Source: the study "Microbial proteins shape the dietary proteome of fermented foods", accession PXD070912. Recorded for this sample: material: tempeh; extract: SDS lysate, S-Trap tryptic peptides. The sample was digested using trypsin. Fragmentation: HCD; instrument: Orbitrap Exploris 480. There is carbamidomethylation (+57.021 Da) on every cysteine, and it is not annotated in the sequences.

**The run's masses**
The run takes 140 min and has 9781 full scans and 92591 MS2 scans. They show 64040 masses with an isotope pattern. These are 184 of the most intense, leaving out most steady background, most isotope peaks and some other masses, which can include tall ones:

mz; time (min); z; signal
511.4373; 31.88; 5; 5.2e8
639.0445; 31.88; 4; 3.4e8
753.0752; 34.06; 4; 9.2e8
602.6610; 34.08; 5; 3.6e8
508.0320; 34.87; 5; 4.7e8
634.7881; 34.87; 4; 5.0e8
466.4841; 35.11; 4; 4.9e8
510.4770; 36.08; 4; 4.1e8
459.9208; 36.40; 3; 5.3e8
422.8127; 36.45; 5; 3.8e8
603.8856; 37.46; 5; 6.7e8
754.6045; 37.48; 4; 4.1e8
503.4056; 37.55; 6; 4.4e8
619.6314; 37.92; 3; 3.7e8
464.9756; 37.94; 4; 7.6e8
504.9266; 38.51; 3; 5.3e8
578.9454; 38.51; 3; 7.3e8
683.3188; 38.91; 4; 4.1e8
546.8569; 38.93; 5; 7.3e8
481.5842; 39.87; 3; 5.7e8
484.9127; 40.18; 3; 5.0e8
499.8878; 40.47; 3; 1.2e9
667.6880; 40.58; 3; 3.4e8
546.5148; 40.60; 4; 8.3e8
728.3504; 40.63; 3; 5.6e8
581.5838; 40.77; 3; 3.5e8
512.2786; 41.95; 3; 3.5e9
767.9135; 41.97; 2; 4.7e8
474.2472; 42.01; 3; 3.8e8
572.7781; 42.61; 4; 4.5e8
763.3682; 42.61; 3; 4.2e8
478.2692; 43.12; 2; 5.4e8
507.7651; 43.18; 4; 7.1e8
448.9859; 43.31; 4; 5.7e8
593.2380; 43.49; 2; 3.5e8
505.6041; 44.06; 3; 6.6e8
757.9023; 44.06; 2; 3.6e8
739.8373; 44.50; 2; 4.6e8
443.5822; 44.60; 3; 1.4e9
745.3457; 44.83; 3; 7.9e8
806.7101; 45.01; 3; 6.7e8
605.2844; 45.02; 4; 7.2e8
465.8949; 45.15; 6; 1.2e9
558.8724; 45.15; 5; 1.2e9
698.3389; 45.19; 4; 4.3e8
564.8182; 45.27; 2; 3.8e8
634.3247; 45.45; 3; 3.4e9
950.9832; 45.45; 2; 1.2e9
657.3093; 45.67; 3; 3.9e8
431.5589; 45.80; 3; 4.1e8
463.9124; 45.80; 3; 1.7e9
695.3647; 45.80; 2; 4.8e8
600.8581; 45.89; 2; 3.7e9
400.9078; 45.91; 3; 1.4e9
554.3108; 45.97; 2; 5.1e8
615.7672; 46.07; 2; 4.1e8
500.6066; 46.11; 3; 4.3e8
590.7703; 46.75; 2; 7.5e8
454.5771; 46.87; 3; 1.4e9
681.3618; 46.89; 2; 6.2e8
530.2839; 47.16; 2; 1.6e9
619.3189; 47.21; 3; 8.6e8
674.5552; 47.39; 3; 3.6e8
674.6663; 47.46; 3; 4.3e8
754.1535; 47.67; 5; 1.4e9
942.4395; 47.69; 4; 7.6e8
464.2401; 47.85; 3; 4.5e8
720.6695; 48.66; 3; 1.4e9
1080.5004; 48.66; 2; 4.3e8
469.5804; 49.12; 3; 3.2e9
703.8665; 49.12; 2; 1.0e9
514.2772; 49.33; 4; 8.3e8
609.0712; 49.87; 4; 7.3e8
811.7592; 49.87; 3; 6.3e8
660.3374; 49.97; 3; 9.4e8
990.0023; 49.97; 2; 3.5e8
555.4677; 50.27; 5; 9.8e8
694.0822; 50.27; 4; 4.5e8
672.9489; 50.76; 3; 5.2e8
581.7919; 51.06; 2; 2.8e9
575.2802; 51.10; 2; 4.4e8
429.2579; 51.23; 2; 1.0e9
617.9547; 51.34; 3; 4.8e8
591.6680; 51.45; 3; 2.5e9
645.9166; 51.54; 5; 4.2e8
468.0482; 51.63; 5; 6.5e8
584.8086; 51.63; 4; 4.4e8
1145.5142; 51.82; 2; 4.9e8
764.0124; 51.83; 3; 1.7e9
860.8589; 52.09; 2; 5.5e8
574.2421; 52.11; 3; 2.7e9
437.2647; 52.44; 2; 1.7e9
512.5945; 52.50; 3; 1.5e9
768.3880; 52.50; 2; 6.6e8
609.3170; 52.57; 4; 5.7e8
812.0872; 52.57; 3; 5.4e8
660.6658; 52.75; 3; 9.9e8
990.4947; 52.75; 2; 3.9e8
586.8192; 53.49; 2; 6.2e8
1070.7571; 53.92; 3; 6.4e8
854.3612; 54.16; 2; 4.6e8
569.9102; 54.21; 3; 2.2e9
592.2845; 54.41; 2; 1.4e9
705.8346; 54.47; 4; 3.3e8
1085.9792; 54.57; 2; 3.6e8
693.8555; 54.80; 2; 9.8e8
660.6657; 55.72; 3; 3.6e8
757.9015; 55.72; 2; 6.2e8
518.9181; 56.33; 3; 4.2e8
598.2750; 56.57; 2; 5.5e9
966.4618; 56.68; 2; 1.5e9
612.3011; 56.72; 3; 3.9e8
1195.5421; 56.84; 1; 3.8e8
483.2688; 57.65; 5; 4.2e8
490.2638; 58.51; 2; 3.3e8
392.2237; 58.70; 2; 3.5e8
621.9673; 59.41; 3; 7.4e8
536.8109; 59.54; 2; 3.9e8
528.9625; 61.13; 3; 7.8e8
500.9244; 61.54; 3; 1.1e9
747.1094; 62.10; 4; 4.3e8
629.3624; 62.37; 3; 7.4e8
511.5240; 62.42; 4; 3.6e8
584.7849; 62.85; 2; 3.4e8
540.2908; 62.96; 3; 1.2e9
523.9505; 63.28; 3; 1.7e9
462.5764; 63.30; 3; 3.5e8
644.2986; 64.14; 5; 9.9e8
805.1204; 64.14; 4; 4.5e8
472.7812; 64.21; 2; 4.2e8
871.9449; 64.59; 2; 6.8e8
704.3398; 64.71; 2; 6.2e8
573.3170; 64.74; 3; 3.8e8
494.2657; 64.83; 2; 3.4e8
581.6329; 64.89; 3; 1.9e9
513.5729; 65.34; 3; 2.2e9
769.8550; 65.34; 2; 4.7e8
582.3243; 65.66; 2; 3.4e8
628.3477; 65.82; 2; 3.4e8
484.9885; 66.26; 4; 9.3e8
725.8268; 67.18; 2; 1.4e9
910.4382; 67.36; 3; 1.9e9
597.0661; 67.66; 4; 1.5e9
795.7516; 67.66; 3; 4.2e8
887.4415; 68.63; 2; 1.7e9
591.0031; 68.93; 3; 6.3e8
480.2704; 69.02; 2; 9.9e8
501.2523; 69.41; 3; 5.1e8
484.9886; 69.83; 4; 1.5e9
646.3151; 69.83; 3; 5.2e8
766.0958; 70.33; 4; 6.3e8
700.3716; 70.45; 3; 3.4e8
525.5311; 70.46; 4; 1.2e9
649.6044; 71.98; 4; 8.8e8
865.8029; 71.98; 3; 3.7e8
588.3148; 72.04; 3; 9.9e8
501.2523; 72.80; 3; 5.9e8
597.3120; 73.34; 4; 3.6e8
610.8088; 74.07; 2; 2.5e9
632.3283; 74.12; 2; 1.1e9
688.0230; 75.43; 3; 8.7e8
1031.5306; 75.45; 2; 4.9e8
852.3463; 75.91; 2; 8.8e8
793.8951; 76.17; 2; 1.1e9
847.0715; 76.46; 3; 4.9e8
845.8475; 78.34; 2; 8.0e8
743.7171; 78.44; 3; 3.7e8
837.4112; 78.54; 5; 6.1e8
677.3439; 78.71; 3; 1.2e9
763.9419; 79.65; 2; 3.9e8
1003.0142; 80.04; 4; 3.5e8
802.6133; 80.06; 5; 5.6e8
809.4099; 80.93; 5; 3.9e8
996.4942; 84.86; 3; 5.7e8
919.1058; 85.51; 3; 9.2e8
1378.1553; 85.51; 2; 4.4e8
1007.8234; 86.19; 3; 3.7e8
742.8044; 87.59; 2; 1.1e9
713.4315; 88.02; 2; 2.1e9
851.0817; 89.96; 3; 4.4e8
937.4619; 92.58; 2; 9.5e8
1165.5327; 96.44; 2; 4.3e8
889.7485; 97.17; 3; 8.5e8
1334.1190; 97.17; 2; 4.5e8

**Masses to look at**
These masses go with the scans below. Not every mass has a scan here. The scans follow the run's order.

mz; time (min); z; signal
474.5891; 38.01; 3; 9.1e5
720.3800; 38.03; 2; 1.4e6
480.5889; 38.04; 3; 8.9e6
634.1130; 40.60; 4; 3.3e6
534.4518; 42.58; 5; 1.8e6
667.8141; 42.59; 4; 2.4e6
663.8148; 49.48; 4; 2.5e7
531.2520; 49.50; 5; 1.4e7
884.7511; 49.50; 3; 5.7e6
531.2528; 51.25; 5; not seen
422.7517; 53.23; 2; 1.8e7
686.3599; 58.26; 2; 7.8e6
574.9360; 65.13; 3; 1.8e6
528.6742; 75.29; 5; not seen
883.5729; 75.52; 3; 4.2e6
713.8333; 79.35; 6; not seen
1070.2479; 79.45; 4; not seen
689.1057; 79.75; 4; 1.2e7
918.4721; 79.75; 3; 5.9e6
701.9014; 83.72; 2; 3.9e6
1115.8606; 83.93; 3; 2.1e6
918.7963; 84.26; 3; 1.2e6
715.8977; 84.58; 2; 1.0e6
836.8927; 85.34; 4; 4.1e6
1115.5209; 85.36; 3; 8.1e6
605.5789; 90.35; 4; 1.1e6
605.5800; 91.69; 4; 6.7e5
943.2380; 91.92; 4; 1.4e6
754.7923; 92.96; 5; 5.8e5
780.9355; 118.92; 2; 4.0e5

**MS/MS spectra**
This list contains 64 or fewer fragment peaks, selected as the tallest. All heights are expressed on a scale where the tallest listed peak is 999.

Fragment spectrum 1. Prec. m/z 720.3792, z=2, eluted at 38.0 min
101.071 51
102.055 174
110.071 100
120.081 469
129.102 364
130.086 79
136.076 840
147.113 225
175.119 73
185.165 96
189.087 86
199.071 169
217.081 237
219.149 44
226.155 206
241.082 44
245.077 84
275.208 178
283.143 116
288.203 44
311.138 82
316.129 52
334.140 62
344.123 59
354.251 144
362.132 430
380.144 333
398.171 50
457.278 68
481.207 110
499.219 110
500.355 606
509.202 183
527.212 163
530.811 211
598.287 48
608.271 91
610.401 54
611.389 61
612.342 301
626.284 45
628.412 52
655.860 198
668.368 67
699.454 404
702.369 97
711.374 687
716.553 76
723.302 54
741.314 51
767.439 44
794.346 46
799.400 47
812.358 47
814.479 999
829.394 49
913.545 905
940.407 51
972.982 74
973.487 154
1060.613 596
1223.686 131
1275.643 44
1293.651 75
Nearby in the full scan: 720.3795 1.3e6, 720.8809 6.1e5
Peptide matches:
1. ESYFVDAQPKKK: 99%
Labelled peaks: y7 814.479 | y8 913.545 | Y immonium 136.076 | parent-H2O^2 711.374 | y4 500.355 | y9 1060.613 | F immonium 120.081 | b3-H2O 362.132 | y6 699.454 | y1-H2O 129.102 | b3 380.144 | y10^2 612.342 | b2 217.081 | y1 147.113 | y9^2 530.811 | int PK 226.155 | y11^2 655.860 | b4-H2O 509.202 | y2 275.208 | a1 102.055 | b2-H2O 199.071 | b4 527.212 | int PKK 354.251 | y10 1223.686 | int YF-CO 283.143 | a4 499.219 | b5-H2O 608.271 | a2 189.087 | int YF 311.138 | y1-NH3 130.086 | b11 1293.651 | y8^2 457.278 | y5-NH3 611.389 | b6-H2O 723.302 | y5 628.412 | Q immonium 101.071 | b8 940.407 | b6 741.314 | int SYF 398.171 | a5 598.287 | b7 812.358 | b7-H2O 794.346 | b5 626.284 | b11-H2O 1275.643

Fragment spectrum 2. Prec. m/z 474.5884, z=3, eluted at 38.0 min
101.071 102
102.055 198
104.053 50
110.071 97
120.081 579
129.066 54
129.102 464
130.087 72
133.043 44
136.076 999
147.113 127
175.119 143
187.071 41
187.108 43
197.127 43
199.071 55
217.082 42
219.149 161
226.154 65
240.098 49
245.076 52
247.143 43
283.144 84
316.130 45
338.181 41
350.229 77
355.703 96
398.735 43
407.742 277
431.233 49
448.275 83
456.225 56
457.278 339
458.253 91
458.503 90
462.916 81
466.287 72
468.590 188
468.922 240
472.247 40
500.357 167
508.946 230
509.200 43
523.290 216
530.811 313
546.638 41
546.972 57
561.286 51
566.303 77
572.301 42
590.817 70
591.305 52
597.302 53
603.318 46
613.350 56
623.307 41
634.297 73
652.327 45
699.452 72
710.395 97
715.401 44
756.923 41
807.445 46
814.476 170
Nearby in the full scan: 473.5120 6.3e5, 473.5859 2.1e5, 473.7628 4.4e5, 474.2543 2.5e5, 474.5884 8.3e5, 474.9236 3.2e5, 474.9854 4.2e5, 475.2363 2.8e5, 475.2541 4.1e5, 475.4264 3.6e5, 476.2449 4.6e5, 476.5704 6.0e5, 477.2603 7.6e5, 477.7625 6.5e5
Peptide matches:
1. ES[Dehydrated]YFVDAQPKKK: 50%
2. E[Dehydrated]SYFVDAQPKKK: 30%
Labelled peaks under the best match: Y immonium 136.076 | F immonium 120.081 | y1-H2O 129.102 | y8^2 457.278 | y9^2 530.811 | y7^2 407.742 | a1 102.055 | y7 814.476 | y4 500.357 | int FV-CO 219.149 | y1 147.113 | Q immonium 101.071 | y8-H2O^2 448.275 | y6^2 350.229 | y1-NH3 130.087 | y6 699.452 | int PK 226.154 | b2 199.071 | b4 509.200 | int FV 247.143 | y7-H2O^2 398.735 | int DA 187.071

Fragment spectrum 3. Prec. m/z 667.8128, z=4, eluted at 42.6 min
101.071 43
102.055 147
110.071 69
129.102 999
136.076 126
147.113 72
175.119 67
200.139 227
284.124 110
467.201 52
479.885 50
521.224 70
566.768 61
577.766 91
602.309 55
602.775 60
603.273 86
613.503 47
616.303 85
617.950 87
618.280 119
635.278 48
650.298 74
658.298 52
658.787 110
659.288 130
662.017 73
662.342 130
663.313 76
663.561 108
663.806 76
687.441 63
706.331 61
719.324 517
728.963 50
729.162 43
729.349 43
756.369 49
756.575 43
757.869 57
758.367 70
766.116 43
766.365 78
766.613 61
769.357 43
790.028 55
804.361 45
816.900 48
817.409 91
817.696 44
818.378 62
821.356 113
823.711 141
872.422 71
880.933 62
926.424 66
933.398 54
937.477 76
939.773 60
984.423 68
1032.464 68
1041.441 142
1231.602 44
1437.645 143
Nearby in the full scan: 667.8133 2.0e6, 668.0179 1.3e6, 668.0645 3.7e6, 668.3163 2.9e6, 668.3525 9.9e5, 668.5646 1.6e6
Peptide matches:
1. AKTSDAKDPM[Oxidation]AVPADLGYDENCKR: 99%
Labelled peaks: y12^2 719.324 | b2 200.139 | E immonium 102.055 | y12 1437.645 | y8 1041.441 | y22^3 823.711 | Y immonium 136.076 | y16^3 M+1 618.280 | y6 821.356 | int PAD 284.124 | parent-NH3^4 663.561 | b8 817.409 | y9^2 577.766 | y16^3 617.950 | b12^2 616.303 | parent-NH3^4 M+1 663.806 | parent-H2O^4 663.313 | b15^2 M+1 758.367 | y8^2 521.224 | y7 984.423 | y1 175.119 | y16^2 926.424 | b11^2 566.768 | y5 706.331 | b15^2 757.869 | y21^3 790.028 | y12^3 479.885 | y10^2 635.278 | b12 1231.602

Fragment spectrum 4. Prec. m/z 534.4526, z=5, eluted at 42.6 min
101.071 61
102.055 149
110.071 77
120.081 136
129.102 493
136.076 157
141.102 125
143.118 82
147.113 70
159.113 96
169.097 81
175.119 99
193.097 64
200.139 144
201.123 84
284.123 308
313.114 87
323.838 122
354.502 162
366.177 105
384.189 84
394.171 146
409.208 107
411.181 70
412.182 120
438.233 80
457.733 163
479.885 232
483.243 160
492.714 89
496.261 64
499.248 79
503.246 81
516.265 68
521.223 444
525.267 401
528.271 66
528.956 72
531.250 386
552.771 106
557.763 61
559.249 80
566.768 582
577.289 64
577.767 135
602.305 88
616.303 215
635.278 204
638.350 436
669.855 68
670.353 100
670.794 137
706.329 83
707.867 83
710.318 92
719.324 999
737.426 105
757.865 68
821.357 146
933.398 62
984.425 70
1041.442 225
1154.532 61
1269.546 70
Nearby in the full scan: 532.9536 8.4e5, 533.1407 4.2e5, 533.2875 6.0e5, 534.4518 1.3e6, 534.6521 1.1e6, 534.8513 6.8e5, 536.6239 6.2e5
Same neutral mass as scan 3, in a different charge state and at about the same time. Shared peaks include that scan's y6, y7, y8, y8^2, y9^2, y10^2, y12^2 and y12^3.
Peptide matches:
1. AKTSDAKDPM[Oxidation]AVPADLGYDENCKR: 99%
Labelled peaks: y12^2 719.324 | b11^2 566.768 | y8^2 521.223 | b10^2 531.250 | int PAD 284.123 | y12^3 479.885 | y8 1041.442 | b12^2 616.303 | y10^2 635.278 | b9^2 457.733 | b10^3 354.502 | Y immonium 136.076 | E immonium 102.055 | y6 821.357 | b2 200.139 | y11^2 670.794 | y9^2 577.767 | int PA-CO 141.102 | b8^2 409.208 | y1 175.119 | y12-H2O^2 710.318 | y7^2 492.714 | y5 706.329 | b5 503.246 | int PA 169.097 | y7 984.425 | y10 1269.546 | y6^2 411.181 | b15^2 757.865 | y4 577.289 | y9 1154.532 | b11-H2O^2 557.763

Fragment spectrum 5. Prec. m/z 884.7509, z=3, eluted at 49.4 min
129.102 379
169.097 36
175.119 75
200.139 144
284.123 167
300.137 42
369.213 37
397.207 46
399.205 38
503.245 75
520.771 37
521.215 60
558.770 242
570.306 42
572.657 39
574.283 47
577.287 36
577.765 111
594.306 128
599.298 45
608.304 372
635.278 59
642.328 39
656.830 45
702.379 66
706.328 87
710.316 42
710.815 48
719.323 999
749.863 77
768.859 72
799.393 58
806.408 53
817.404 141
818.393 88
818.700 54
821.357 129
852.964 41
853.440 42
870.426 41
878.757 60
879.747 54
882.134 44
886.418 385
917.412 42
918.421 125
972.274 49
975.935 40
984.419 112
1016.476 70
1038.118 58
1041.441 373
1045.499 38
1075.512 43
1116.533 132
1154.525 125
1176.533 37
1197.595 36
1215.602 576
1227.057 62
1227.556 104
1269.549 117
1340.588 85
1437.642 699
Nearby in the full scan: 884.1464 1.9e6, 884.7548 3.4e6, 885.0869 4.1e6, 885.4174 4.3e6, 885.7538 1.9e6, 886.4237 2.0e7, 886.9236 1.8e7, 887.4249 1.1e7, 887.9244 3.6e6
Against scan 3, this peptide measures about 15.99 Da lighter. The peaks in common include scan 3's y5, y6, y7, y8, y9^2, y10^2, y12 and y12^2. Moved by the same mass, divided by the ion's charge: scan 3's b11^2 to 558.770, b12 to 1215.602, b12^2 to 608.304, b15^2 to 749.863, y16^2 to 918.421.
Peptide matches:
1. AKTSDAKDPMAVPADLGYDENCKR: 99%
Labelled peaks: y12^2 719.323 | y12 1437.642 | b12 1215.602 | y8 1041.441 | b12^2 608.304 | b11^2 558.770 | int PAD 284.123 | b2 200.139 | b8 817.404 | b11 1116.533 | y6 821.357 | y16^2 918.421 | y9 1154.525 | y10 1269.549 | y7 984.419 | y9^2 577.765 | y22^2 M+1 1227.556 | y5 706.328 | y11 1340.588 | b15^2 749.863 | y1 175.119 | b5 503.245 | y13^2 768.859 | b7 702.379 | y22^2 1227.057 | y10^2 635.278 | b8-H2O 799.393 | b16^2 806.408 | y12-NH3^2 710.815 | b6 574.283 | int PADL 397.207 | b13^2 656.830 | b12-H2O^2 599.298 | y12-H2O^2 710.316 | int PMA 300.137 | y17^2 975.935 | int PMAV 399.205 | b10 1045.499 | y21^2 1176.533 | b12-H2O 1197.595 | int PA 169.097 | y4 577.287

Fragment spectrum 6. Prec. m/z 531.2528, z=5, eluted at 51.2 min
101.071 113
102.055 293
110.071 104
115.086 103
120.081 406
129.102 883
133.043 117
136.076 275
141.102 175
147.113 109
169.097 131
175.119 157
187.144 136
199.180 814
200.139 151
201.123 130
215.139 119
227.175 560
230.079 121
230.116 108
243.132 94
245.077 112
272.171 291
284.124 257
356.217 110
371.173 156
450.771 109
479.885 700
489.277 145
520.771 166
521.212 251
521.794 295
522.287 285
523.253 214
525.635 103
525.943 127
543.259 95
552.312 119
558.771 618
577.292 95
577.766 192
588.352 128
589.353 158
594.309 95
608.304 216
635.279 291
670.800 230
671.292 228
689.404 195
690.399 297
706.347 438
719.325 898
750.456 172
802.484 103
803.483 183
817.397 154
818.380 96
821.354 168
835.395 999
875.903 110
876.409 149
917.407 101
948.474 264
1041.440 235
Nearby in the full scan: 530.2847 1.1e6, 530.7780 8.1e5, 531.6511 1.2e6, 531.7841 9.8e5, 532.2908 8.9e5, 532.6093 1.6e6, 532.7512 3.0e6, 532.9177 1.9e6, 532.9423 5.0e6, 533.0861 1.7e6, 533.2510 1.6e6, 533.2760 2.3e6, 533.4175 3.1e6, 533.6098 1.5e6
The same neutral mass as scan 5, in a different charge state, but 2 min later. The peaks in common include scan 5's b12^2, y1, y4, y6, y8, y9^2, y10^2 and y12^2.
Peptide matches:
1. AKTSDAKDPMAVPADLGYDENCKR: 99%
Labelled peaks: y12^2 719.325 | y12^3 479.885 | b11^2 558.771 | E immonium 102.055 | y10^2 635.279 | Y immonium 136.076 | int PAD 284.124 | y8 1041.440 | y11^2 670.800 | b12^2 608.304 | b10^2 523.253 | y9^2 577.766 | y6 821.354 | y1 175.119 | b8 817.397 | b2 200.139 | C(cam) immonium 133.043 | y22^3 818.380 | y4 577.292

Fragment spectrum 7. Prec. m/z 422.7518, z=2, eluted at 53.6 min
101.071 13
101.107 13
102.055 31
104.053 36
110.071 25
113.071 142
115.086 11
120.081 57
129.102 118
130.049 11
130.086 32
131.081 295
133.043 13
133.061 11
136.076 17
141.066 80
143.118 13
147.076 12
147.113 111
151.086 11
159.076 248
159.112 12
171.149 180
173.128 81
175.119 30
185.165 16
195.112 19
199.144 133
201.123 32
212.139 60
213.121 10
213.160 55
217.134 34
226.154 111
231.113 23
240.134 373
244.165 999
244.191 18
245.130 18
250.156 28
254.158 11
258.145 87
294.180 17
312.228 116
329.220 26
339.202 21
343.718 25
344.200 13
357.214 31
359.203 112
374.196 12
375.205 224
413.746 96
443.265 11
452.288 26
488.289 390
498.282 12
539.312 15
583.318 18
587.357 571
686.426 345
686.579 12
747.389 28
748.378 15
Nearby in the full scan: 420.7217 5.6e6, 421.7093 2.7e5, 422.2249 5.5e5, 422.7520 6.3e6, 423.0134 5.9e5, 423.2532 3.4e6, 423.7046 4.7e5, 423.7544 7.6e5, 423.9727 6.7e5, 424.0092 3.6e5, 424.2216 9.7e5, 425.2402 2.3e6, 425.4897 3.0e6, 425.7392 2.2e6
Peptide matches:
1. GTVVLMPK: 90%
Labelled peaks: y2 244.165 | y5 587.357 | y4 488.289 | b3-H2O 240.134 | y6 686.426 | a2 131.081 | b2 159.076 | y3 375.205 | int VV-CO 171.149 | int VV 199.144 | y1-H2O 129.102 | int VVL 312.228 | y2-H2O 226.154 | y1 147.113 | parent-H2O^2 413.746 | b3 258.145 | int TV-CO 173.128 | b2-H2O 141.066 | int VL 213.160 | M immonium 104.053 | int LM-CO 217.134 | int TV 201.123 | y1-NH3 130.086 | b4 357.214 | b5-H2O 452.288 | a4 329.220 | y6^2 343.718 | b4-H2O 339.202 | int LM 245.130 | y5^2 294.180 | int VL-CO 185.165 | int VLM 344.200 | K immonium 101.107 | int VVLM 443.265

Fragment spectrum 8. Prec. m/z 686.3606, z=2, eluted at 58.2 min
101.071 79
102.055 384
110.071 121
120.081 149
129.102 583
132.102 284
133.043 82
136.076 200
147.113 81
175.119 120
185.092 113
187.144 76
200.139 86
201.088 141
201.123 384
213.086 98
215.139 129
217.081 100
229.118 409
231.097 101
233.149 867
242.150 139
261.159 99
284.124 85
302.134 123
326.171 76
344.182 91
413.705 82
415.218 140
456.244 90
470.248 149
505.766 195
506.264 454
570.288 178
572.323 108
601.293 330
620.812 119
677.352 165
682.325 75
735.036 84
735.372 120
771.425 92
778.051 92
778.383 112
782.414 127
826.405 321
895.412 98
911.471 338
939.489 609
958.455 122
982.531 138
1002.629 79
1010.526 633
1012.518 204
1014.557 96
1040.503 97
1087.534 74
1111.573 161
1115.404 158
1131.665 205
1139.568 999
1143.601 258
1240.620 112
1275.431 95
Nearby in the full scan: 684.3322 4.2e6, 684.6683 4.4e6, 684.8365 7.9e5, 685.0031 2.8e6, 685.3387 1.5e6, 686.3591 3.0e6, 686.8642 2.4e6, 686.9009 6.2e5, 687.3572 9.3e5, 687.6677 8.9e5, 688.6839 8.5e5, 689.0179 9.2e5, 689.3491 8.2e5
Peptide matches:
1. VEESRPGAIAETL: 99%
Labelled peaks: b11 1139.568 | y2 233.149 | b10 1010.526 | b9 939.489 | b2 229.118 | E immonium 102.055 | a2 201.123 | b5 601.293 | b8 826.405 | y1 132.102 | y11 1143.601 | b10^2 505.766 | b11^2 570.288 | parent-H2O^2 677.352 | a11 1111.573 | b9^2 470.248 | int AE 201.088 | y4-H2O 415.218 | int GAI 242.150 | a10 982.531 | y2-H2O 215.139 | int AET 302.134 | b12^2 620.812 | b12 1240.620 | int ET 231.097 | int ES 217.081 | int ET-H2O 213.086 | y10 1014.557 | y8 771.425 | y3-H2O 344.182 | int AET-H2O 284.124 | b8^2 413.705

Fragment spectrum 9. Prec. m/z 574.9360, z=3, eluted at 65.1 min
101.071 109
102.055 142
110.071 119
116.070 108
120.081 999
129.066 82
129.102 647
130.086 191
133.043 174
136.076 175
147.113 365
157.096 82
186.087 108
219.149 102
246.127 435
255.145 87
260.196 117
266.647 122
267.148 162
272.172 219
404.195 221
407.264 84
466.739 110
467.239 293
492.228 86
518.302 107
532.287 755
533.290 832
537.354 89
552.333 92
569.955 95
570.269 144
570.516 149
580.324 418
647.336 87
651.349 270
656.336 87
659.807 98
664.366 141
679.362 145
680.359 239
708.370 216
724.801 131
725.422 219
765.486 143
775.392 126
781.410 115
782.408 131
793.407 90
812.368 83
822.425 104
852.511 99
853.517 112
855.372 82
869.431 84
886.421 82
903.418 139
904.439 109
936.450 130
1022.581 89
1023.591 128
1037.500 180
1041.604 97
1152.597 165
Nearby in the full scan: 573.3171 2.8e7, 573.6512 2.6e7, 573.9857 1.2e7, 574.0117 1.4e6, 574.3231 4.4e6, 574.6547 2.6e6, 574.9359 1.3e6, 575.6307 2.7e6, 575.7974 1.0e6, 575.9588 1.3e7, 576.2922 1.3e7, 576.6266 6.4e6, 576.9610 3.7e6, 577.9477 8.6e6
Peptide matches:
1. VGDADDITSSLAHAHVD: 65%
Labelled peaks: a2 129.102 | y10 1037.500 | y9 936.450 | H immonium 110.071 | y16^2 812.368 | b2 157.096

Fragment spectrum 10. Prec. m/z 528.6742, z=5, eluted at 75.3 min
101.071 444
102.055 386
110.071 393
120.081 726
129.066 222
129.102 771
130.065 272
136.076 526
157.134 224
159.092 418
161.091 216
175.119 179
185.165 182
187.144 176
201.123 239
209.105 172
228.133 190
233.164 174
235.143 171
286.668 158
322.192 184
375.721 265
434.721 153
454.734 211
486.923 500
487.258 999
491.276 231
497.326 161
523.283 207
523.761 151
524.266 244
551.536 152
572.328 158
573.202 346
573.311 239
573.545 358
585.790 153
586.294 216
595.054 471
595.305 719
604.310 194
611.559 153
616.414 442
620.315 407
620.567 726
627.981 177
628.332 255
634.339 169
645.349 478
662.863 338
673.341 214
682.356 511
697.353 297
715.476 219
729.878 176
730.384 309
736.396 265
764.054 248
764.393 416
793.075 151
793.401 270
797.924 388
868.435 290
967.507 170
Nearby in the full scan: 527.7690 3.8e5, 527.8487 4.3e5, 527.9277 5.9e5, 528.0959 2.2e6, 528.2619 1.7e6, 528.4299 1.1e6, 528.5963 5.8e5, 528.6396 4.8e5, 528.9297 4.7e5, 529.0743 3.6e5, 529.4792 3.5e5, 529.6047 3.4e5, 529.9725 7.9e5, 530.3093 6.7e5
Peptide matches:
1. GAVYWEPNKPLTIEEFHMPRPK: 90%
Labelled peaks: y1-H2O 129.102 | F immonium 120.081 | Y immonium 136.076 | y16^3 645.349 | a2 101.071 | W immonium 159.092 | H immonium 110.071 | y13^2 797.924 | E immonium 102.055 | b11^2 628.332 | b2 129.066 | y9^2 M+1 586.294 | b3 228.133 | y16^2 967.507 | y4 497.326 | y9^2 585.790

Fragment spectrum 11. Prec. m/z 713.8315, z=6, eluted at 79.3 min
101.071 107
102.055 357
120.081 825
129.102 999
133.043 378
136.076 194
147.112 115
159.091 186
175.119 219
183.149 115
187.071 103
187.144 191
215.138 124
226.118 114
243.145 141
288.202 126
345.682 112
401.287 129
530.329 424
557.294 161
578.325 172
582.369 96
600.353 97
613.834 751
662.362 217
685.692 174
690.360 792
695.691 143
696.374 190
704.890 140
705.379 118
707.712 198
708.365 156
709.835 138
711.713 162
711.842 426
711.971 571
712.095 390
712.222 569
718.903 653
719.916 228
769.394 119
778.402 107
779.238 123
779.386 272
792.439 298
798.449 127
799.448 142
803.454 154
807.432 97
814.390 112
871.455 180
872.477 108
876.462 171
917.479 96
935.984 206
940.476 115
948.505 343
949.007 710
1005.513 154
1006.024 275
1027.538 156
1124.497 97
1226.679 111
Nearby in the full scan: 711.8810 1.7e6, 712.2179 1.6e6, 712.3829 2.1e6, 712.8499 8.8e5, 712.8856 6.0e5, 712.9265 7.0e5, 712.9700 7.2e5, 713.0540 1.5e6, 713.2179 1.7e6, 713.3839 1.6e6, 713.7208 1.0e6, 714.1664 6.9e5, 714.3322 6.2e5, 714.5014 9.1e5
Peptide matches:
1. GVTHLKPGDHALPIFTGECGECTYCKSEESNLCELLR: 90%
Labelled peaks: a2 129.102 | F immonium 120.081 | y5 690.360 | b12^2 613.834 | b14^2 718.903 | y4 530.329 | C(cam) immonium 133.043 | E immonium 102.055 | b15^2 792.439 | y1 175.119 | b13^2 662.362 | Y immonium 136.076 | b11^2 557.294 | y3 401.287 | y2 288.202 | y5^2 345.682 | int GE 187.071 | y18^2 1124.497 | y7 917.479

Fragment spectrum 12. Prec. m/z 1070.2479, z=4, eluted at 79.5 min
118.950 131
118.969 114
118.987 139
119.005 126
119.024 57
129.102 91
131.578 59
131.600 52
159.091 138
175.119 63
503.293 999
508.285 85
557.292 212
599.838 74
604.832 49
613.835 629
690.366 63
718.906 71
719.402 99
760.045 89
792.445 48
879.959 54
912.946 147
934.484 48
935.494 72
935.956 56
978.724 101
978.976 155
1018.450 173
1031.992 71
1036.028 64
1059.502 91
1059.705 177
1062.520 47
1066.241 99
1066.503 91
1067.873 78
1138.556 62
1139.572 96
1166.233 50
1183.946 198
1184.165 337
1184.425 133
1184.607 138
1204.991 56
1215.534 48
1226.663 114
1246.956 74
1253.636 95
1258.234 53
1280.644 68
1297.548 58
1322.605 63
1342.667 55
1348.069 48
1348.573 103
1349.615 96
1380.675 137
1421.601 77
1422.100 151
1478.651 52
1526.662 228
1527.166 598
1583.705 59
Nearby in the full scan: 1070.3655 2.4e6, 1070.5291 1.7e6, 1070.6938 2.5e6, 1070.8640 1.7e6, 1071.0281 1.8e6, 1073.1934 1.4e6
Same neutral mass as scan 11, at another charge and at about the same time. Shared peaks include that scan's b11^2, b12^2, b14^2, b15^2, y1 and y5.
Peptide matches:
1. GVTHLKPGDHALPIFTGECGECTYCKSEESNLCELLR: 90%
Labelled peaks: b12^2 613.835 | y25^2 M+1 1527.166 | y25^2 1526.662 | b11^2 557.292 | y23^2 M+1 1422.100 | b12 1226.663 | y22^2 M+1 1348.573 | b14^2 M+1 719.402 | y11 1349.615 | a2 129.102 | b5 508.285 | y23^2 1421.601 | b14^2 718.906 | b20-NH3^2 1036.028 | y1 175.119 | y5 690.366 | y21^2 1297.548 | b12-H2O^2 604.832 | y22^2 1348.069 | b15^2 792.445

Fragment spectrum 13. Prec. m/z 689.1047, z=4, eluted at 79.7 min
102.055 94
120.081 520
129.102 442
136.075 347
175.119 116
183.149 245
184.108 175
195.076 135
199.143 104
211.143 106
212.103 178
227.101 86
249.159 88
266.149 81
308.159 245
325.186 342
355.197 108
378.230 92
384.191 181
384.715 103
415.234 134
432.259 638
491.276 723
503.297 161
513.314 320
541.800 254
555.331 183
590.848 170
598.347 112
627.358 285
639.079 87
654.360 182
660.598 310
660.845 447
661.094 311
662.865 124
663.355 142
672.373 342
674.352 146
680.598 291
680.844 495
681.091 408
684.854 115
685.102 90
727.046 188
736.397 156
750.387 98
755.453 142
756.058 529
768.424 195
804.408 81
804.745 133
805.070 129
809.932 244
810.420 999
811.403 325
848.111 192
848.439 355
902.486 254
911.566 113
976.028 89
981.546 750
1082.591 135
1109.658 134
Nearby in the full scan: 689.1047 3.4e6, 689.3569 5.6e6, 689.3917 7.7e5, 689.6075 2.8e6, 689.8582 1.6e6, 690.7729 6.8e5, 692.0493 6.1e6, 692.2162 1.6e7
Peptide matches:
1. NPIYSNNFGKFFEITPEKNPQLR: 99%
Labelled peaks: y20^3 810.420 | y8 981.546 | y8^2 491.276 | y19^3 756.058 | F immonium 120.081 | y22^4 M+1 660.845 | y21^3 M+1 848.439 | Y immonium 136.075 | b3 325.186 | y4 513.314 | y22^4 M+2 661.094 | y22^4 660.598 | y5 627.358 | y9^2 541.800 | y15^2 902.486 | b3-NH3 308.159 | int PI-CO 183.149 | y13^2 809.932 | y21^3 848.111 | y18^3 727.046 | b2 212.103 | a2 184.108 | y12^2 736.397 | y6 755.453 | b2-NH3 195.076 | y9 1082.591 | y11^2 662.865 | y1 175.119 | parent-NH3^4 684.854 | y10^2 598.347 | int PEK 355.197 | int PI 211.143 | E immonium 102.055 | y6^2 378.230 | parent-NH3^4 M+1 685.102 | y16^2 976.028 | int PE 227.101

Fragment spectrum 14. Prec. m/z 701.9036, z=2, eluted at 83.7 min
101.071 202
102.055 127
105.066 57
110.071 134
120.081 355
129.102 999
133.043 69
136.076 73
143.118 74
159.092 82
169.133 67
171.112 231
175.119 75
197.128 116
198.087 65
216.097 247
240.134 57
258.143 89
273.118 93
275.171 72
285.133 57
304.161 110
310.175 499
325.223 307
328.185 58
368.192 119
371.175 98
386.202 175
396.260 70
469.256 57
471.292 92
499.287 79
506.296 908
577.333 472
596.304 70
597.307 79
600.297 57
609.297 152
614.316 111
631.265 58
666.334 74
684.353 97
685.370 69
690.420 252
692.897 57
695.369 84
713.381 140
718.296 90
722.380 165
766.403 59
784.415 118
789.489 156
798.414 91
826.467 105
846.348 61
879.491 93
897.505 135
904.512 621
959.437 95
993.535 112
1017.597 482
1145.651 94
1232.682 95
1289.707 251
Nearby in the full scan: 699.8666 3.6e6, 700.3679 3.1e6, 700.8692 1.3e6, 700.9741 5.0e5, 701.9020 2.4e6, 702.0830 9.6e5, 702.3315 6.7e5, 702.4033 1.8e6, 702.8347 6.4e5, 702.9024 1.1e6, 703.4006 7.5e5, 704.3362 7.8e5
Peptide matches:
1. LGSQLDVLAPVKY: 99%
Labelled peaks: y4 506.296 | y8 904.512 | y2 310.175 | y9 1017.597 | y5 577.333 | int PVK 325.223 | y6 690.420 | y12 1289.707 | int SQ 216.097 | b2 171.112 | Q immonium 101.071 | b4 386.202 | y7 789.489 | b7 713.381 | b9 897.505 | b4-H2O 368.192 | int PV 197.128 | b6 614.316 | b8 826.467 | y11 1232.682 | y10 1145.651 | int GSQ 273.118 | b9-H2O 879.491 | a5 471.292 | b3 258.143 | b7-H2O 695.369 | b5 499.287 | a2 143.118 | Y immonium 136.076 | int APVK 396.260 | b6-H2O 596.304 | int PV-CO 169.133 | int SQ-H2O 198.087 | int LDV 328.185 | parent-H2O^2 692.897 | b3-H2O 240.134

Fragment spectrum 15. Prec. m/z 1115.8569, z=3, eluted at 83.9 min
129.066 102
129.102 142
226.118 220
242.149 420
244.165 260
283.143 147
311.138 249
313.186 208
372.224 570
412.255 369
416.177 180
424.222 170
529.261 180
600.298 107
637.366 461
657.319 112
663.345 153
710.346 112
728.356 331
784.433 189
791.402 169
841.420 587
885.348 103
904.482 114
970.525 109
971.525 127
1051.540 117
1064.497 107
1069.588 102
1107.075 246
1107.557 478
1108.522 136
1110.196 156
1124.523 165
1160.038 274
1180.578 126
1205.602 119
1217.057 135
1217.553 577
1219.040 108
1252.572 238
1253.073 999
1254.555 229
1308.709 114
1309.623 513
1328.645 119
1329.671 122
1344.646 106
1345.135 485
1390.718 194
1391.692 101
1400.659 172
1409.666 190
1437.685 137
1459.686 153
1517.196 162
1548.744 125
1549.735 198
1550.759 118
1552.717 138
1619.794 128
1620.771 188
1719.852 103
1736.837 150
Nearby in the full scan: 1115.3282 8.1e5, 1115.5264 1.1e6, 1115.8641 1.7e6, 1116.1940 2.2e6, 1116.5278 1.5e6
Peptide matches: no peptide assigned

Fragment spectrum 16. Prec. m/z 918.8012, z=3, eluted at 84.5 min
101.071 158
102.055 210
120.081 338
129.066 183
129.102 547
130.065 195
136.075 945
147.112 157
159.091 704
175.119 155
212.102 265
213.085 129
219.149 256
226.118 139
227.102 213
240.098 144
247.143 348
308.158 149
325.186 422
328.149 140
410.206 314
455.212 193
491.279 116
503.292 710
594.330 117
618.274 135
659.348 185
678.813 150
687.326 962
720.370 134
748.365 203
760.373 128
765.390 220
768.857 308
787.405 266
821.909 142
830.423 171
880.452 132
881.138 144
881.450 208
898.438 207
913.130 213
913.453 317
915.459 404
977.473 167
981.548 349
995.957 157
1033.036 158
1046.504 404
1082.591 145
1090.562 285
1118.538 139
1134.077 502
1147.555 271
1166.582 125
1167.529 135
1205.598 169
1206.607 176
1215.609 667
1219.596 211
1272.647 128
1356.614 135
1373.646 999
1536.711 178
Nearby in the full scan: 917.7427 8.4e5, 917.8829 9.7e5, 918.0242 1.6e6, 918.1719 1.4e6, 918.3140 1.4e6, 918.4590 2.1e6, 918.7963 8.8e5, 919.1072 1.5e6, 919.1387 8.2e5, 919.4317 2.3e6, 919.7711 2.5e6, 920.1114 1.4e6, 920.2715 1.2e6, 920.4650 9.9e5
Relative to scan 13, the neutral mass is about 0.99 Da heavier. The peaks in common include scan 13's b2, b3, y1, y8, y8^2 and y9.
Peptide matches:
1. NPIYSN[Deamidated]NFGKFFEITPEKNPQLR: 80%
2. NPIYSNN[Deamidated]FGKFFEITPEKNPQLR: 10%
Labelled peaks under the best match: Y immonium 136.075 | y20^2 1215.609 | y19^2 1134.077 | b3 325.186 | y8 981.548 | F immonium 120.081 | y18^2 1090.562 | b2 212.102 | parent-NH3^3 913.130 | E immonium 102.055 | y20-H2O^2 1206.607 | Q immonium 101.071 | y17^2 1033.036 | y1 175.119 | b3-NH3 308.158 | y9 1082.591 | int TPE 328.149 | y8^2 491.279

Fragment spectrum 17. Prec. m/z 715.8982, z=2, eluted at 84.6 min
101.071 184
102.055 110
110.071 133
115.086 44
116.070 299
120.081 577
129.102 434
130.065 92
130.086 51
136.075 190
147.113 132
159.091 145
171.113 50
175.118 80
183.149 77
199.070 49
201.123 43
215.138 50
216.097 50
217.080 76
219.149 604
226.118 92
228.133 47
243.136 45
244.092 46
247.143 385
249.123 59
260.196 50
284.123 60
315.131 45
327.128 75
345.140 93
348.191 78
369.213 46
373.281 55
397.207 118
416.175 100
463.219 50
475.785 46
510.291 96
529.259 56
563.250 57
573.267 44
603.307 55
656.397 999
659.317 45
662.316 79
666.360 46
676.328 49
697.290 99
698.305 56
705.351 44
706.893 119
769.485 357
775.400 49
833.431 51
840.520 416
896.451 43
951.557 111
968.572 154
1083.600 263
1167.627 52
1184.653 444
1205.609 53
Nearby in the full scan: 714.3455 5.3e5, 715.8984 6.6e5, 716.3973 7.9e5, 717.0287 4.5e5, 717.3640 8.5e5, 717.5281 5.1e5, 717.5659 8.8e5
Peptide matches:
1. VFTDQALPADLIK: 99%
Labelled peaks: y6 656.397 | a2 219.149 | F immonium 120.081 | y11 1184.653 | y1-H2O 129.102 | y8 840.520 | b2 247.143 | y7 769.485 | y10 1083.600 | Q immonium 101.071 | y9 968.572 | y1 147.113 | parent-H2O^2 706.893 | int LPAD 397.207 | y9-NH3 951.557 | int TDQA 416.175 | int PADLI 510.291 | int TDQ 345.140 | b6 662.316 | b3 348.191 | int TD 217.080 | int TDQ-H2O 327.128 | int PAD 284.123 | int FT 249.123 | y3 373.281 | y11-NH3 1167.627 | y1-NH3 130.086 | b4 463.219 | y2 260.196 | int DQ-CO 216.097 | b7 775.400 | int TD-H2O 199.070 | y9-H2O^2 475.785 | y12^2 666.360 | int DQ 244.092 | int DQA 315.131 | b5-H2O 573.267

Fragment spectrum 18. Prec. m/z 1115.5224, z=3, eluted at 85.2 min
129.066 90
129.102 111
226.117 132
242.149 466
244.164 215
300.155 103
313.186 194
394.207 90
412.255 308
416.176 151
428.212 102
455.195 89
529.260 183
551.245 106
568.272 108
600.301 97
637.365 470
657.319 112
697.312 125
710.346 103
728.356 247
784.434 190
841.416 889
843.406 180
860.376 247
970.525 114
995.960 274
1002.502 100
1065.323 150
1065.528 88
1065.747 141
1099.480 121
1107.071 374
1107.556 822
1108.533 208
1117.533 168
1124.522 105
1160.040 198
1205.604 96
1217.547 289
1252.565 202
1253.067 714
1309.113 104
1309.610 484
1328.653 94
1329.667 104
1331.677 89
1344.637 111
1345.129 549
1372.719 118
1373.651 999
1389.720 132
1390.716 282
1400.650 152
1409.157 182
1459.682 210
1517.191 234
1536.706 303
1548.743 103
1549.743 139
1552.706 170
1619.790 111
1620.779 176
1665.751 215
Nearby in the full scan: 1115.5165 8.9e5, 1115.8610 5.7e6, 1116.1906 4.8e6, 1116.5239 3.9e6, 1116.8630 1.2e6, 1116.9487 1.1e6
Peptide matches:
1. GAIADTQAIADACSSGHVAGYSGDVWFPQPAPK: 99%
Labelled peaks: y6 637.365 | b3 242.149 | y4 412.255 | b8 728.356 | y2 244.164 | y24^2 1252.565 | b4 313.186 | y7 784.434 | b6 529.260 | y15 M+1 1620.779 | int ADTQ 416.176 | y14 M+1 1549.743 | b7 657.319 | y26^2 1344.637 | y1-H2O 129.102 | y15 1619.790 | y25^2 1309.113 | y12 M+1 1329.667 | y14 1548.743 | b8-H2O 710.346 | int IAD 300.155 | b5 428.212 | y12 1328.653 | b2 129.066 | int PQPA 394.207

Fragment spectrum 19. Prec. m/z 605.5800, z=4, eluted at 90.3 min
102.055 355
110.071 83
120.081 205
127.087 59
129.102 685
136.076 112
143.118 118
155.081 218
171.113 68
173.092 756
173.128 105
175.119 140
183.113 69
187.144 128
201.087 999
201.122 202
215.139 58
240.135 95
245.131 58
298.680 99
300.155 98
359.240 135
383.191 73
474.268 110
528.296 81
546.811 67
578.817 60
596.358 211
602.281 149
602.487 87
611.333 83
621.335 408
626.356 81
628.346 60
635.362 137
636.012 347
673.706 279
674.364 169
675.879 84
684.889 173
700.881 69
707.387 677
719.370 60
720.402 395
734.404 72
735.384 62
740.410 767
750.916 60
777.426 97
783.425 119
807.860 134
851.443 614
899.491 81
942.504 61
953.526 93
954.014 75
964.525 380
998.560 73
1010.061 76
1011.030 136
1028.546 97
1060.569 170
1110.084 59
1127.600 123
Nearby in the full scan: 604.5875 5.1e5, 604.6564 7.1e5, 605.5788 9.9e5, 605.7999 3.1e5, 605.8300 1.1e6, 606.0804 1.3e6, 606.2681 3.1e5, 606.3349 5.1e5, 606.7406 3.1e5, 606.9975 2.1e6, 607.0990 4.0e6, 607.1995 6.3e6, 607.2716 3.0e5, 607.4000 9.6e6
Peptide matches:
1. AEVTLGTRQLEEKLMVFDLAR: 99%
Labelled peaks: b2 201.087 | y19^3 740.410 | a2 173.092 | y18^3 707.387 | y7 851.443 | y5 621.335 | y6 720.402 | y8 964.525 | E immonium 102.055 | y16^3 636.012 | y17^3 673.706 | F immonium 120.081 | int VT 201.122 | y18^2 1060.569 | y1 175.119 | y3 359.240 | int TL-CO 187.144 | y20^3 783.425 | int LG-CO 143.118 | y4 474.268 | int VT-CO 173.128 | b3 300.155 | y10^2 611.333 | y17^2 1010.061 | b4-H2O 383.191 | int VT-H2O 183.113 | int LG 171.113 | y9^2 546.811 | int TL 215.139 | int LM 245.131

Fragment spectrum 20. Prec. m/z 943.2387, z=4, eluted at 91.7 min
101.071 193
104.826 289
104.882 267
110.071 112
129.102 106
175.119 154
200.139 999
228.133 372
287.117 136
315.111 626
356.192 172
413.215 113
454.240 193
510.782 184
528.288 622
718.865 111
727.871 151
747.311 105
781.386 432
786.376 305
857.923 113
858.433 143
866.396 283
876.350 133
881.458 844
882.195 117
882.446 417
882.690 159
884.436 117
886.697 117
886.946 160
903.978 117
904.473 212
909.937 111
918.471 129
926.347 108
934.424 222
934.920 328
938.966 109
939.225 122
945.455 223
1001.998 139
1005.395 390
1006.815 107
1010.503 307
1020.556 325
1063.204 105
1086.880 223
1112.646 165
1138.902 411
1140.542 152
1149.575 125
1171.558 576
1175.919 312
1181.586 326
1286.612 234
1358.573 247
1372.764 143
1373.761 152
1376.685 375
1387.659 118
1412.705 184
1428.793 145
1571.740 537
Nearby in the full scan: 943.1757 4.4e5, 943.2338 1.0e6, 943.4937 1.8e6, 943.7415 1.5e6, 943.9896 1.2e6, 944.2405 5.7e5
Peptide matches:
1. NIQGVAGLGHAPISLPNQLASHFGLQHQFTTCLSR: 90%
Labelled peaks: a2 200.139 | y20^2 1171.558 | y20^3 781.386 | y32^3 1138.902 | y24^2 1376.685 | b2 228.133 | y16^2 945.455 | y30^3 1086.880 | Q immonium 101.071 | b3 356.192 | y1 175.119 | b15 1428.793 | y17^2 1001.998 | parent-NH3^4 M+1 939.225 | y7 884.436 | b4 413.215 | H immonium 110.071 | y15^2 909.937 | parent-NH3^4 938.966 | y29^3 1063.204

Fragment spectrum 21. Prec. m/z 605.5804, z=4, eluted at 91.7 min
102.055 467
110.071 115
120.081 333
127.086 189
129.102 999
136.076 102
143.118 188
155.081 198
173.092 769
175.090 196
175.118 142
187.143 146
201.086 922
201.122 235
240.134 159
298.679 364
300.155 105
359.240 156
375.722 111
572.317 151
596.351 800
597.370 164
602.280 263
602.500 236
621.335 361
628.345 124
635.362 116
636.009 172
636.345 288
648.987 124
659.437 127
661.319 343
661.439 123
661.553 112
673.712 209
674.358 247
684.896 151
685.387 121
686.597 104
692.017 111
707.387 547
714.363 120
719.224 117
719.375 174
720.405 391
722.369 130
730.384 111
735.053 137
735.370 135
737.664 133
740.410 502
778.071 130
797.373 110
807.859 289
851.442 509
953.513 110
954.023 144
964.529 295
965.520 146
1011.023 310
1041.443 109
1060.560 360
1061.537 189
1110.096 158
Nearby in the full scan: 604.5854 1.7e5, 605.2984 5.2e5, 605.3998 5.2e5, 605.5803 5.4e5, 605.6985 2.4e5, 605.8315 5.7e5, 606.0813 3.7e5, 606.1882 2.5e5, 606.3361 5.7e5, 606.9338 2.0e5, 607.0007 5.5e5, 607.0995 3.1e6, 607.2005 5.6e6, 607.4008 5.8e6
The same precursor as scan 19. Recurring here: that scan's y5, y6, y7, y8, y16^3, y17^3, y18^3 and y19^3.
Peptide matches:
1. AEVTLGTRQLEEKLMVFDLAR: 99%
Labelled peaks: b2 201.086 | a2 173.092 | y18^3 707.387 | y7 851.442 | y19^3 740.410 | E immonium 102.055 | y6 720.405 | y5 621.335 | F immonium 120.081 | y8 964.529 | y16^3 M+1 636.345 | y17^3 673.712 | y16^3 636.009 | y19^2 1110.096 | y3 359.240 | y16^2 M+1 954.023 | y1 175.118 | y16^2 953.513 | b3 300.155

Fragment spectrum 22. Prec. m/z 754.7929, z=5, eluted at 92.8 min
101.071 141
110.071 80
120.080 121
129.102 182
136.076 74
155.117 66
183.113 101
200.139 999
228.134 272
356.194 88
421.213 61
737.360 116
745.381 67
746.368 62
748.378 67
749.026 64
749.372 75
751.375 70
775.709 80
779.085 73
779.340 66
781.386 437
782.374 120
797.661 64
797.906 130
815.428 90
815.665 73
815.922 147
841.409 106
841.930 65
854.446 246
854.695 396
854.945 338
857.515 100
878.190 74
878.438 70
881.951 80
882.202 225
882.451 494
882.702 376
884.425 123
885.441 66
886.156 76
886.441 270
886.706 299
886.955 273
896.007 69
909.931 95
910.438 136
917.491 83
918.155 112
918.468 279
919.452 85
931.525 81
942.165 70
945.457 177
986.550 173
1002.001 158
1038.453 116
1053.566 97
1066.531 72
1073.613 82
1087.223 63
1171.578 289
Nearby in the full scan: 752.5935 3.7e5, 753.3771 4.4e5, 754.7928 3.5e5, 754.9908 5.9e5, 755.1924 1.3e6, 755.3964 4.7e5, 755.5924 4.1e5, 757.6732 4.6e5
Same neutral mass as scan 20, in a different charge state. Shared peaks include scan 20's b2, b3, y7, y15^2, y16^2, y17^2, y20^2 and y20^3.
Peptide matches:
1. NIQGVAGLGHAPISLPNQLASHFGLQHQFTTCLSR: 90%
Labelled peaks: a2 200.139 | y20^3 781.386 | y20^2 1171.578 | b2 228.134 | y16^2 945.457 | y17^2 1002.001 | Q immonium 101.071 | y15^2 M+1 910.438 | y13^2 797.906 | y7 884.425 | F immonium 120.080 | y6 737.360 | y24^3 918.155 | y15^2 909.931 | b3 356.194 | H immonium 110.071 | parent-NH3^5 751.375 | y19^3 749.026

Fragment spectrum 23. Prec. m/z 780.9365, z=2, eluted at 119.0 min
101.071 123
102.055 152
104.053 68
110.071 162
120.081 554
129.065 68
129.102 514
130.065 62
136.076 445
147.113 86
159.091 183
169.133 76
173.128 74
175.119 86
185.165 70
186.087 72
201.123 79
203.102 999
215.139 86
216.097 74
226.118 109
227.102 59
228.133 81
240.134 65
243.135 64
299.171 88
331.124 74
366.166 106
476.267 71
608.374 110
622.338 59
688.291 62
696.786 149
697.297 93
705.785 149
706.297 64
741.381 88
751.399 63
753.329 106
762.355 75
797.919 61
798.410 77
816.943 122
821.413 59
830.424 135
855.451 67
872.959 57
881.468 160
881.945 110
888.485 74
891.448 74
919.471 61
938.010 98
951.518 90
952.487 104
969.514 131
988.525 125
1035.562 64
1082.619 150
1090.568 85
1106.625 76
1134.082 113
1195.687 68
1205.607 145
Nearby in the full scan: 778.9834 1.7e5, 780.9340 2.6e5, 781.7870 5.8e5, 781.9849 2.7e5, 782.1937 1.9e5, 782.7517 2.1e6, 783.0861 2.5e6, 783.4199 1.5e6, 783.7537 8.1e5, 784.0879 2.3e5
Peptide matches:
1. LGPVQLPYTLLYPS: 70%
Labelled peaks: y2 203.102 | Y immonium 136.076 | b10 1082.619 | Q immonium 101.071 | b6 608.374 | y3 366.166 | b9-H2O 951.518 | int PYTLLY 751.399

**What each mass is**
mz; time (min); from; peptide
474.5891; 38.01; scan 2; ES[Dehydrated]YFVDAQPKKK (only a guess)
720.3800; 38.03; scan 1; ESYFVDAQPKKK
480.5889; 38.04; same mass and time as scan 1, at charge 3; ESYFVDAQPKKK
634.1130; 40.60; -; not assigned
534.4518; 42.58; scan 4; AKTSDAKDPM[Oxidation]AVPADLGYDENCKR
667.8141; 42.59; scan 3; AKTSDAKDPM[Oxidation]AVPADLGYDENCKR
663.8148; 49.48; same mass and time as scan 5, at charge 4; AKTSDAKDPMAVPADLGYDENCKR
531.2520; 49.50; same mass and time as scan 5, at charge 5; AKTSDAKDPMAVPADLGYDENCKR
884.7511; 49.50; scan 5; AKTSDAKDPMAVPADLGYDENCKR
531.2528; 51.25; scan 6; AKTSDAKDPMAVPADLGYDENCKR
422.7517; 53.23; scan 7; GTVVLMPK
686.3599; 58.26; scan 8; VEESRPGAIAETL
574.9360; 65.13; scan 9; VGDADDITSSLAHAHVD (uncertain)
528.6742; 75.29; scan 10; GAVYWEPNKPLTIEEFHMPRPK
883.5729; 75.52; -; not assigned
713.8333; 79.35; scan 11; GVTHLKPGDHALPIFTGECGECTYCKSEESNLCELLR
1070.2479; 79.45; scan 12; GVTHLKPGDHALPIFTGECGECTYCKSEESNLCELLR
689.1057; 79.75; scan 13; NPIYSNNFGKFFEITPEKNPQLR
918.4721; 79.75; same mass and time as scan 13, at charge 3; NPIYSNNFGKFFEITPEKNPQLR
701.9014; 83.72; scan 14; LGSQLDVLAPVKY
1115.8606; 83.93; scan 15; not assigned
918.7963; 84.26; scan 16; NPIYSN[Deamidated]NFGKFFEITPEKNPQLR (site uncertain)
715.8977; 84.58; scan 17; VFTDQALPADLIK
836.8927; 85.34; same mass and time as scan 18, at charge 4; GAIADTQAIADACSSGHVAGYSGDVWFPQPAPK
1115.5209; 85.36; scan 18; GAIADTQAIADACSSGHVAGYSGDVWFPQPAPK
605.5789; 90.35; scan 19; AEVTLGTRQLEEKLMVFDLAR
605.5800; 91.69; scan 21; AEVTLGTRQLEEKLMVFDLAR
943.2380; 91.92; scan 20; NIQGVAGLGHAPISLPNQLASHFGLQHQFTTCLSR
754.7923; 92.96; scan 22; NIQGVAGLGHAPISLPNQLASHFGLQHQFTTCLSR
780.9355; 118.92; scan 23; LGPVQLPYTLLYPS (uncertain)